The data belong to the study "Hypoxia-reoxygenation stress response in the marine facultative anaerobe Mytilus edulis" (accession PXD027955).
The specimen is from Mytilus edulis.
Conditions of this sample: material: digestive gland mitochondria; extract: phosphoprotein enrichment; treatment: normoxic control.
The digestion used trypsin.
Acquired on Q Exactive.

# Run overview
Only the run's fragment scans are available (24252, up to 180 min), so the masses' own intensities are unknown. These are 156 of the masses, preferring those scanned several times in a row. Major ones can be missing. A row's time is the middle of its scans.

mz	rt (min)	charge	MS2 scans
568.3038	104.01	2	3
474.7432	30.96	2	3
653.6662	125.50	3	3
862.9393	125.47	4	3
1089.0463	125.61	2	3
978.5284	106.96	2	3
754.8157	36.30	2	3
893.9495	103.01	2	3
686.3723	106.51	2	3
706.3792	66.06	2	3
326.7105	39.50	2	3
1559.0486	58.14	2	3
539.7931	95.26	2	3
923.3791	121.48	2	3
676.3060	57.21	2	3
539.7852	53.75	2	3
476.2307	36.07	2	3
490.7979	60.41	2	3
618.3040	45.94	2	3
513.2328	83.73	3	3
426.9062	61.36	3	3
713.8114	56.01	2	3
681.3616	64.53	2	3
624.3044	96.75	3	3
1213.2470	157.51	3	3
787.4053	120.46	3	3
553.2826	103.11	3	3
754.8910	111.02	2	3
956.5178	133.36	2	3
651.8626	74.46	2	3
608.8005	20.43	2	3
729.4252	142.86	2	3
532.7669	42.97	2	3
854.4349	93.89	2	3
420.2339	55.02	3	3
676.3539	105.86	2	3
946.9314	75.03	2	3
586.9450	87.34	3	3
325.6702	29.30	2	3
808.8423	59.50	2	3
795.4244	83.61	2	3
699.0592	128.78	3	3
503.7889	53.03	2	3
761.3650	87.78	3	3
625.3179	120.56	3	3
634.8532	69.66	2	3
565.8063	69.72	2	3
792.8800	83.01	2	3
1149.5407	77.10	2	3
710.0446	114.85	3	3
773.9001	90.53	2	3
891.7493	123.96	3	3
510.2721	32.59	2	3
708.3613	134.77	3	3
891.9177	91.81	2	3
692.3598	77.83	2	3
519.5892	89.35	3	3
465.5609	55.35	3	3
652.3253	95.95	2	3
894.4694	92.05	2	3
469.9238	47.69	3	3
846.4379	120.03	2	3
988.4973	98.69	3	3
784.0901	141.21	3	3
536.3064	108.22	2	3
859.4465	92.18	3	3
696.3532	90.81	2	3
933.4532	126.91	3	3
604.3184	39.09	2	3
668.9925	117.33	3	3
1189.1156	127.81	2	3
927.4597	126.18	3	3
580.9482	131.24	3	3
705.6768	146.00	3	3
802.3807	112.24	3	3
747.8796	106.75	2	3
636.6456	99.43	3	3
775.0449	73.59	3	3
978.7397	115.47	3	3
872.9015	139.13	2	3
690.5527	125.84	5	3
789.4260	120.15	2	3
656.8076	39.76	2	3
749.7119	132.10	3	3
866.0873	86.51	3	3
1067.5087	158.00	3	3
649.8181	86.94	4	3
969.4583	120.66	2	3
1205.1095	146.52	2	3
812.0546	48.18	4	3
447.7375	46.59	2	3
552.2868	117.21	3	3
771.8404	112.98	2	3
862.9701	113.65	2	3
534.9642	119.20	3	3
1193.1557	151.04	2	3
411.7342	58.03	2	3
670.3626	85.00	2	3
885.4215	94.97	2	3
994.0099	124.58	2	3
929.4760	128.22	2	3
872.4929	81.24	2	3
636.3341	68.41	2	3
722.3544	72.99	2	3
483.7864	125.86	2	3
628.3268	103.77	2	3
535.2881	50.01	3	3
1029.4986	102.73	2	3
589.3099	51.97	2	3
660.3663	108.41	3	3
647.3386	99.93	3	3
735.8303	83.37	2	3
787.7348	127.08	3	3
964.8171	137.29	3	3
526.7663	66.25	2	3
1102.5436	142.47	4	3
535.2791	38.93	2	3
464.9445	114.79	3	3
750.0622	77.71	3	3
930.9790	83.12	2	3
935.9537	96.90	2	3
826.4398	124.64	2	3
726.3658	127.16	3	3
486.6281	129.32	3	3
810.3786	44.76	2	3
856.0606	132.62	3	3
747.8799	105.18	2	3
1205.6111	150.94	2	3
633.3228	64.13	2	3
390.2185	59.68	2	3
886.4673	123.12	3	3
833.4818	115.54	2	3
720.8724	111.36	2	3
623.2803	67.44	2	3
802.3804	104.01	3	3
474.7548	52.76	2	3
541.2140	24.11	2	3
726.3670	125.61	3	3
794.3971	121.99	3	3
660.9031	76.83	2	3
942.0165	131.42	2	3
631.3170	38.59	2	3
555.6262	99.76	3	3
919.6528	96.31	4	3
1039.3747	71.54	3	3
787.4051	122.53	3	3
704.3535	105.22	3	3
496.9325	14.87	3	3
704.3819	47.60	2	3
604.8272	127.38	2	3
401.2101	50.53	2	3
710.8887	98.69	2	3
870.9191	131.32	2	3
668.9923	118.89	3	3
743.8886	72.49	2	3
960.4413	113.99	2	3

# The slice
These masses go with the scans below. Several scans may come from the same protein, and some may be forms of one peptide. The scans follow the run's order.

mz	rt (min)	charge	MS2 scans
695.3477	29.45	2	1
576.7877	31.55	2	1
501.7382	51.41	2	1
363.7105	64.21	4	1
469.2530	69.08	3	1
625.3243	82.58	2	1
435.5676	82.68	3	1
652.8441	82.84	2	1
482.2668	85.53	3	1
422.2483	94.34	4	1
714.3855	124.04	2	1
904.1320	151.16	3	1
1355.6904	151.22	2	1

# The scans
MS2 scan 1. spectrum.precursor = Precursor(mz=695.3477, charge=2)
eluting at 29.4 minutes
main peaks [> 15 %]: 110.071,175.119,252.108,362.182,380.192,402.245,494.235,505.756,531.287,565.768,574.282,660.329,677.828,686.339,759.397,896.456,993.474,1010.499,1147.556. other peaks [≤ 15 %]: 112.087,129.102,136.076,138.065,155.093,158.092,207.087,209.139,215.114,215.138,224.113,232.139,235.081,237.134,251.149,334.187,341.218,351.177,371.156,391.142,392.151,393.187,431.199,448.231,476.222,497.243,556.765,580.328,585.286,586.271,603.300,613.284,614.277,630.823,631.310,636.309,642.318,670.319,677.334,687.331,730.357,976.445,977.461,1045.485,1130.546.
Ion assignments: 175.119 y1+, 232.139 y2+, 402.245 y4+, 531.287 y5+, 660.329 y6+, 759.397 y7+, 896.456 y8+, 1010.499 y9+, 505.756 y9++, 1147.556 y10+, 574.282 y10++, 630.823 y11++, 380.192 b3+, 494.235 b4+, 730.357 b6+, 158.092 y1-NH3+, 215.114 y2-NH3+, 642.318 y6-H2O+, 993.474 y9-NH3+, 497.243 y9-NH3++, 565.768 y10-NH3++, 362.182 b3-H2O+, 476.222 b4-H2O+, 613.284 b5-H2O+, 215.138 a2+, 686.339 parent-H2O++, 209.139 int. HV-CO, 224.113 int. HN-CO, 237.134 int. HV, 251.149 int. LH, 252.108 int. HN, 351.177 int. NHV, 110.071 imm(H), 112.087 imm(R-NH3)
Ranking:
1. ELHNHVEEGLGR | very strong

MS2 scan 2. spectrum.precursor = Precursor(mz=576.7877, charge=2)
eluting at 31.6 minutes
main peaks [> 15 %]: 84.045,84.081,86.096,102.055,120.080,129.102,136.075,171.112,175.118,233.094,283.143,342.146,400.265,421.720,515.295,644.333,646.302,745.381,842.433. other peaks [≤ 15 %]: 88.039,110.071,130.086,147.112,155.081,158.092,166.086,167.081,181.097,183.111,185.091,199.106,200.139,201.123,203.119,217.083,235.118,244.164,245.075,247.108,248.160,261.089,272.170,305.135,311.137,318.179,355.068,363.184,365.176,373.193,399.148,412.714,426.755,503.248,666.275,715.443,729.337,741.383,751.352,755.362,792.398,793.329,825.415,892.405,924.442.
Ion assignments: 175.118 y1+, 272.170 y2+, 400.265 y3+, 515.295 y4+, 644.333 y5+, 745.381 y6+, 373.193 y6++, 842.433 y7+, 421.720 y7++, 503.248 y8++, 311.137 b2+, 158.092 y1-NH3+, 825.415 y7-NH3+, 412.714 y7-H2O++, 283.143 a2+, 171.112 int. PT-CO, 181.097 int. PT-H2O, 199.106 int. PT, 217.083 int. ED-CO, 245.075 int. ED, 84.045 imm(E-H2O), 84.081 imm(K-NH3), 88.039 imm(D), 102.055 imm(E), 120.080 imm(F), 136.075 imm(Y)
Ranking:
1. FYPTEDKPR | very strong

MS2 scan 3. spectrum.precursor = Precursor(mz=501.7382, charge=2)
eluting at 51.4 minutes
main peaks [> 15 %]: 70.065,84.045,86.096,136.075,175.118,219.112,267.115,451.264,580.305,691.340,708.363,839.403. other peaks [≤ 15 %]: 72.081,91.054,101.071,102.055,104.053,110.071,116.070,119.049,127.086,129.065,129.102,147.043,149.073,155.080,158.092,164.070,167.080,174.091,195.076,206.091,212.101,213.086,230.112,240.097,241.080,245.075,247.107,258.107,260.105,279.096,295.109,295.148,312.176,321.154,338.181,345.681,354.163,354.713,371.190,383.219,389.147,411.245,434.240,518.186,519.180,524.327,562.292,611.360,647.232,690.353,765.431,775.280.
Ion assignments: 175.118 y1+, 338.181 y2+, 451.264 y3+, 580.305 y4+, 708.363 y5+, 839.403 y6+, 295.109 b2+, 158.092 y1-NH3+, 321.154 y2-NH3+, 434.240 y3-NH3+, 562.292 y4-H2O+, 690.353 y5-H2O+, 691.340 y5-NH3+, 345.681 y5-H2O++, 267.115 a2+, 230.112 int. QE-CO, 240.097 int. QE-H2O, 258.107 int. QE, 260.105 int. MQ, 371.190 int. QEI, 389.147 int. MQE, 84.045 imm(E-H2O), 86.096 imm(L/I), 101.071 imm(Q), 102.055 imm(E), 104.053 imm(M), 136.075 imm(Y)
Ranking:
1. YMQEIYR | very strong

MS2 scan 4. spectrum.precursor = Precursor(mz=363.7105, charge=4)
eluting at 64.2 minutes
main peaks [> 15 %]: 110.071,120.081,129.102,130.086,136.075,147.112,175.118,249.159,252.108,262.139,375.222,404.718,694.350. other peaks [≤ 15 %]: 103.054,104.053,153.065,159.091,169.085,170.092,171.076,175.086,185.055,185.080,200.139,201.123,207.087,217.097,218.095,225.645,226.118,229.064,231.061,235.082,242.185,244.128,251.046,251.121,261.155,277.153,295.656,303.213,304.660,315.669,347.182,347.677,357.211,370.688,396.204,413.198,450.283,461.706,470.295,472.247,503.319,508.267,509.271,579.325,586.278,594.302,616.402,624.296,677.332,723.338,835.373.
Ion assignments: 147.112 y1+, 262.139 y2+, 375.222 y3+, 503.319 y4+, 616.402 y5+, 252.108 b2+, 304.660 b5++, 723.338 b6+, 129.102 y1-H2O+, 130.086 y1-NH3+, 244.128 y2-H2O+, 357.211 y3-H2O+, 235.082 b2-NH3+, 347.182 b3-H2O+, 295.656 b5-H2O++, 470.295 int. DILK, 110.071 imm(H)
Ranking:
1. HNLKDDILKLDK | very strong

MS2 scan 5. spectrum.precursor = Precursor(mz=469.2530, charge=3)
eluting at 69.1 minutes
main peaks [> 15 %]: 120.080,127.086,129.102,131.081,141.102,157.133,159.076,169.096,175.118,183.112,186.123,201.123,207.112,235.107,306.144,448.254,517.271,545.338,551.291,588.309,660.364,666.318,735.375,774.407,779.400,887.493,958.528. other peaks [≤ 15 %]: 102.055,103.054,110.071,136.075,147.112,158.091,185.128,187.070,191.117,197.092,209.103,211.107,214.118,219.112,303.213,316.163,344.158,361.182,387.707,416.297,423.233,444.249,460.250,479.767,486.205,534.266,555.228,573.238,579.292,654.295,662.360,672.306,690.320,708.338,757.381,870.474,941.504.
Ion assignments: 175.118 y1+, 303.213 y2+, 416.297 y3+, 545.338 y4+, 660.364 y5+, 774.407 y6+, 387.707 y6++, 887.493 y7+, 444.249 y7++, 958.528 y8+, 479.767 y8++, 214.118 b2+, 158.091 y1-NH3+, 757.381 y6-NH3+, 941.504 y8-NH3+, 588.309 y10-NH3++, 197.092 b2-NH3+, 186.123 a2+, 157.133 int. AL-CO, 185.128 int. AL, 191.117 int. FA-CO, 207.112 int. SF-CO, 219.112 int. FA, 235.107 int. SF, 306.144 int. SFA, 102.055 imm(E), 120.080 imm(F)
Ranking:
1. NVSFALNDEIKR | very strong

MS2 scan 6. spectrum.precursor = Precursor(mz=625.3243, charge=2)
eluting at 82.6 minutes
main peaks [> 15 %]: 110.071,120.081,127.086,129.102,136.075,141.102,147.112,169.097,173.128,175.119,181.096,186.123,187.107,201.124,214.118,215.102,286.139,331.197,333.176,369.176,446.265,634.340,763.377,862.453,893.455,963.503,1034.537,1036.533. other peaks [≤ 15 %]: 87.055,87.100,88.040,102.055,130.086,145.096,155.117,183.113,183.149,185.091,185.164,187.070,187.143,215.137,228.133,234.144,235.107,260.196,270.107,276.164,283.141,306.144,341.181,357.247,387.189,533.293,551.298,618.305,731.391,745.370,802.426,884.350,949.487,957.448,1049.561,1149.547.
Relative to scan 5, this peptide measures about 156.10 Da lighter. Recurring here: scan 5's b2+. Shifted by that mass: scan 5's y2+ to 147.112 (y1+ here), y3+ to 260.196 (y2+ here), y6+ to 618.305 (y5+ here), y7+ to 731.391 (y6+ here), y8+ to 802.426 (y7+ here).
Ion assignments: 147.112 y1+, 260.196 y2+, 618.305 y5+, 731.391 y6+, 802.426 y7+, 949.487 y8+, 1036.533 y9+, 214.118 b2+, 129.102 y1-H2O+, 130.086 y1-NH3+, 283.141 b3-H2O+, 87.055 a1+, 186.123 a2+, 306.144 int. SFA, 88.040 imm(D), 102.055 imm(E), 120.081 imm(F)
Ranking:
1. NVSFALNDEIK | very strong
Another precursor seems to contribute: VDATVETSLGEK, 2+, precursor 624.82. Ions: 215.102 b2+, 286.139 b3+, 333.176 y3+, 387.189 b4+, 533.293 y5+, 634.340 y6+, 763.377 y7+, 862.453 y8+, 1034.537 y10+

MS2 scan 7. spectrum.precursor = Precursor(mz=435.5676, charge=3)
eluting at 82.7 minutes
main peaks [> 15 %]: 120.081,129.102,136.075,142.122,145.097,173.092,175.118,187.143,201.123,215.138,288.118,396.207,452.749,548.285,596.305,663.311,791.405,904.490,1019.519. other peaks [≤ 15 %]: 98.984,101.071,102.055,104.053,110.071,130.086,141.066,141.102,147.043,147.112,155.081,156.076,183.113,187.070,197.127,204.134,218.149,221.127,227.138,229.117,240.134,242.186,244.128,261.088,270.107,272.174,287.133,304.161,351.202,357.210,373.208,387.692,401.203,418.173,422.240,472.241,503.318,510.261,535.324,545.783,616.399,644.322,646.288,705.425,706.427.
Ion assignments: 175.118 y1+, 304.161 y2+, 548.285 y4+, 663.311 y5+, 791.405 y6+, 396.207 y6++, 904.490 y7+, 452.749 y7++, 1019.519 y8+, 510.261 y8++, 545.783 y9++, 596.305 y10++, 215.138 b2+, 401.203 b4+, 287.133 y2-NH3+, 418.173 y3-NH3+, 646.288 y5-NH3+, 387.692 y6-NH3++, 197.127 b2-H2O+, 187.143 a2+, 373.208 a4+, 145.097 int. TA-CO, 155.081 int. TA-H2O, 173.092 int. TA, 187.070 int. AD, 201.123 int. DL-CO, 229.117 int. DL, 242.186 int. LK, 244.128 int. KD, 261.088 int. ME, 270.107 int. TAD-H2O, 288.118 int. TAD, 357.210 int. DLK, 472.241 int. DLKD, 102.055 imm(E), 104.053 imm(M)
Ranking:
1. ITADLKDIMER | very strong

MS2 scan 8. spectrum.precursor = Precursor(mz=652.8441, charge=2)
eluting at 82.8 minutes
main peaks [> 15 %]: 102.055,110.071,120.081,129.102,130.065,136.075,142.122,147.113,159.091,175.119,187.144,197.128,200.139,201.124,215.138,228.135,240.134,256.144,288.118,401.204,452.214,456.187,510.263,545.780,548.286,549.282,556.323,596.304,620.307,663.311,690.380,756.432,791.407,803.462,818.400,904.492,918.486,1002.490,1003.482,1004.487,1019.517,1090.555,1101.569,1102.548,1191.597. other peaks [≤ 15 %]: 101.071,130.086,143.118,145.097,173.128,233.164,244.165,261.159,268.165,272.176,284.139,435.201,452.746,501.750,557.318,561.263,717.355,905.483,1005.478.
The same neutral mass as scan 7, at another charge and at about the same time. The peaks in common include that scan's y5+, y6+, y7+, y7++, y8+, y8++, y9++ and y10++.
Ion assignments: 175.119 y1+, 435.201 y3+, 548.286 y4+, 663.311 y5+, 791.407 y6+, 904.492 y7+, 452.746 y7++, 1019.517 y8+, 510.263 y8++, 1090.555 y9+, 545.780 y9++, 1191.597 y10+, 596.304 y10++, 215.138 b2+, 401.204 b4+, 1002.490 y8-NH3+, 501.750 y8-NH3++, 197.128 b2-H2O+, 268.165 b3-H2O+, 187.144 a2+, 288.118 int. TAD, 102.055 imm(E)
Ranking:
1. ITADLKDIMER | strong

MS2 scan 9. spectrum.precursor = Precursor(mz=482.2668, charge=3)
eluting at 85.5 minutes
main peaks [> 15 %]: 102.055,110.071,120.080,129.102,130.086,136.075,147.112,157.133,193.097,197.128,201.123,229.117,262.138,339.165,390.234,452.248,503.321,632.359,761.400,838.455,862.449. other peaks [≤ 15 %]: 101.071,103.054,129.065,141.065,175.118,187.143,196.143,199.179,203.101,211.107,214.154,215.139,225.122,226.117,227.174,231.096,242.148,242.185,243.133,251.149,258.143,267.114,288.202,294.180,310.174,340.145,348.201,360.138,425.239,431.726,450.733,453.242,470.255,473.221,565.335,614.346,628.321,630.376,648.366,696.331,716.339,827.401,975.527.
Ion assignments: 147.112 y1+, 262.138 y2+, 390.234 y3+, 503.321 y4+, 632.359 y5+, 761.400 y6+, 862.449 y7+, 431.726 y7++, 975.527 y8+, 242.148 b2+, 470.255 b4+, 129.102 y1-H2O+, 130.086 y1-NH3+, 614.346 y5-H2O+, 225.122 b2-NH3+, 339.165 b3-H2O+, 340.145 b3-NH3+, 452.248 b4-H2O+, 565.335 b5-H2O+, 101.071 a1+, 214.154 a2+, 360.138 int. TEE, 473.221 int. LTEE, 102.055 imm(E)
Ranking:
1. QLDLLTEEIKDK | very strong

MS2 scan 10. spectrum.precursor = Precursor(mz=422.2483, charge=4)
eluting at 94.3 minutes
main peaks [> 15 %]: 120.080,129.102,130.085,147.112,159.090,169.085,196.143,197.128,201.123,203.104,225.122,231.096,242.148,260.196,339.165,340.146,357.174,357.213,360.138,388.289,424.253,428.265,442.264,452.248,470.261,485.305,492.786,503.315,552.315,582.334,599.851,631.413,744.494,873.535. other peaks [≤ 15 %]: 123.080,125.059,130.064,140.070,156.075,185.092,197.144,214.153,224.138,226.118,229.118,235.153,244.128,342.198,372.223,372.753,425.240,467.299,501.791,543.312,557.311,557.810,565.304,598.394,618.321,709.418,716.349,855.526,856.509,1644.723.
Against scan 9, this peptide measures about 241.19 Da heavier. The peaks in common include that scan's b2+, b4+ and y1+. Moved by the same mass, divided by the ion's charge: that scan's y2+ to 503.315 (y4+ here), y3+ to 631.413 (y5+ here), y4+ to 744.494 (y6+ here), y5+ to 873.535 (y7+ here), y7++ to 552.315 (y9++ here).
Ion assignments: 147.112 y1+, 260.196 y2+, 388.289 y3+, 503.315 y4+, 631.413 y5+, 744.494 y6+, 372.753 y6++, 873.535 y7+, 501.791 y8++, 552.315 y9++, 242.148 b2+, 357.174 b3+, 470.261 b4+, 129.102 y1-H2O+, 130.085 y1-NH3+, 485.305 y4-H2O+, 855.526 y7-H2O+, 856.509 y7-NH3+, 428.265 y7-H2O++, 492.786 y8-H2O++, 543.312 y9-H2O++, 599.851 y10-H2O++, 224.138 b2-H2O+, 225.122 b2-NH3+, 339.165 b3-H2O+, 340.146 b3-NH3+, 452.248 b4-H2O+, 214.153 a2+, 442.264 a4+, 201.123 int. LD-CO, 229.118 int. LD, 231.096 int. TE, 244.128 int. KD, 342.198 int. LDL, 357.213 int. IKD, 360.138 int. TEE, 372.223 int. KDK
Ranking:
1. QLDLLTEEIKDKIK | very strong

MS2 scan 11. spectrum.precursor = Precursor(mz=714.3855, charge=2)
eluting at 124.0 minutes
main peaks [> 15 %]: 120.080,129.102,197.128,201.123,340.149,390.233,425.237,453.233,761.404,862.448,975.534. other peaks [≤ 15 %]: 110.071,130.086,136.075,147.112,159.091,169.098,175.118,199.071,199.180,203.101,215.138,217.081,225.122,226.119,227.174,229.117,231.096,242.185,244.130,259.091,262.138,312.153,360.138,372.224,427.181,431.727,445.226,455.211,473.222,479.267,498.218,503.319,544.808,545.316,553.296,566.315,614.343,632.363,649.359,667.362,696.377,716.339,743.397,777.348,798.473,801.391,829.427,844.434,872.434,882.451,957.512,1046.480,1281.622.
Relative to scan 9, the neutral mass is about 17.02 Da lighter. Shared peaks include scan 9's y2+, y3+, y4+, y5+, y6+, y7+, y7++ and y8+. Moved by the same mass: scan 9's b2+ to 225.122, b4+ to 453.233.
Ion assignments: 147.112 y1+, 262.138 y2+, 390.233 y3+, 503.319 y4+, 632.363 y5+, 761.404 y6+, 862.448 y7+, 431.727 y7++, 975.534 y8+, 544.808 y9++, 225.122 b2+, 340.149 b3+, 453.233 b4+, 566.315 b5+, 667.362 b6+, 129.102 y1-H2O+, 130.086 y1-NH3+, 244.130 y2-H2O+, 372.224 y3-H2O+, 614.343 y5-H2O+, 743.397 y6-H2O+, 844.434 y7-H2O+, 957.512 y8-H2O+, 479.267 y8-H2O++, 649.359 b6-H2O+, 197.128 a2+, 312.153 a3+, 425.237 a4+, 199.180 int. LL-CO, 201.123 int. LD-CO, 203.101 int. TE-CO, 215.138 int. LT, 227.174 int. LL, 229.117 int. LD, 231.096 int. TE, 242.185 int. IK, 259.091 int. EE, 360.138 int. TEE, 473.222 int. LTEE
Ranking:
1. (-17.03)-QLDLLTEEIKDK | very strong

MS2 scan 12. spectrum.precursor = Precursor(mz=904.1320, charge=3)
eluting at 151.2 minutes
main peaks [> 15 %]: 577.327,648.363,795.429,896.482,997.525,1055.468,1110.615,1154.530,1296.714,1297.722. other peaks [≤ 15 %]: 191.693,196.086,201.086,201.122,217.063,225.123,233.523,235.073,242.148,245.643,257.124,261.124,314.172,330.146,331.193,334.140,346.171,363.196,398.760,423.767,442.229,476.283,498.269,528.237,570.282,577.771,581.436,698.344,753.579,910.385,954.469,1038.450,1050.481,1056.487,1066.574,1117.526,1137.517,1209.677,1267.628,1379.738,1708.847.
Ion assignments: 363.196 y3+, 476.283 y4+, 577.327 y5+, 648.363 y6+, 795.429 y7+, 896.482 y8+, 997.525 y9+, 1110.615 y10+, 1209.677 y11+, 1296.714 y12+, 201.086 b2+, 314.172 b3+, 442.229 b4+, 570.282 b5+, 698.344 b6+, 1055.468 b9+, 1154.530 b10+, 1267.628 b11+, 346.171 y3-NH3+, 1379.738 y13-CH4SO+, 910.385 b8-NH3+, 1038.450 b9-NH3+, 1137.517 b10-NH3+, 217.063 int. M(+15.99)S-H2O, 235.073 int. M(+15.99)S, 242.148 int. LQ, 257.124 int. QQ, 261.124 int. LM(+15.99), 334.140 int. M(+15.99)SV, 1297.722 y12+ isotope
Ranking:
1. AELQQQDNQVLM(+15.99)SVITTFATITSR | very strong

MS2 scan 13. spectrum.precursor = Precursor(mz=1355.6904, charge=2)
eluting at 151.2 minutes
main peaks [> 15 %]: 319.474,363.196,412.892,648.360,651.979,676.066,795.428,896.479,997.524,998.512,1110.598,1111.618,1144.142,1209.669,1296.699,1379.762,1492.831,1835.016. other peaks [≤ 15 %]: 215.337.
Same neutral mass as scan 12, in a different charge state and at about the same time. Shared peaks include scan 12's y3+, y6+, y7+, y8+, y9+, y10+, y11+ and y12+.
Ion assignments: 363.196 y3+, 648.360 y6+, 795.428 y7+, 896.479 y8+, 997.524 y9+, 1110.598 y10+, 1209.669 y11+, 1296.699 y12+, 1492.831 y14-CH4SO+, 998.512 y18-NH3++
Ranking:
1. AELQQQDNQVLM(+15.99)SVITTFATITSR | strong

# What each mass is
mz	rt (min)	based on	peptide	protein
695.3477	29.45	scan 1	ELHNHVEEGLGR	MFN2 (A0A8S3RX23)
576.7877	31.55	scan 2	FYPTEDKPR	Large ribosomal subunit protein eL6 (A0A8S3U1X6)
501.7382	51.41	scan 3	YMQEIYR	SRCR domain-containing protein (A0A8S3UZ69)
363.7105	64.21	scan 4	HNLKDDILKLDK	MFN2 (A0A8S3RX23)
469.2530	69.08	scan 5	NVSFALNDEIKR	MFN2 (A0A8S3RX23)
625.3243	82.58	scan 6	NVSFALNDEIK	MFN2 (A0A8S3RX23)
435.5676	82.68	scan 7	ITADLKDIMER	MFN2 (A0A8S3RX23)
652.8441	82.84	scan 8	ITADLKDIMER	MFN2 (A0A8S3RX23)
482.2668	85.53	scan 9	QLDLLTEEIKDK	MFN2 (A0A8S3RX23)
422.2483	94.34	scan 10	QLDLLTEEIKDKIK	MFN2 (A0A8S3RX23)
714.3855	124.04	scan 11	(-17.03)-QLDLLTEEIKDK	MFN2 (A0A8S3RX23)
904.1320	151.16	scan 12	AELQQQDNQVLM(+15.99)SVITTFATITSR	MFN2 (A0A8S3RX23)
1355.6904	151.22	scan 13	AELQQQDNQVLM(+15.99)SVITTFATITSR	MFN2 (A0A8S3RX23)

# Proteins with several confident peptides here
- Scans 1, 4, 5, 6, 7, 8, 9, 10, 11, 12 and 13: 8 peptides of MFN2 (MEDL_27245, A0A8S3RX23). These scans cover residues 369-379, 408-421, 430-441, 466-477, 529-552 and 647-658 of its 756 residues.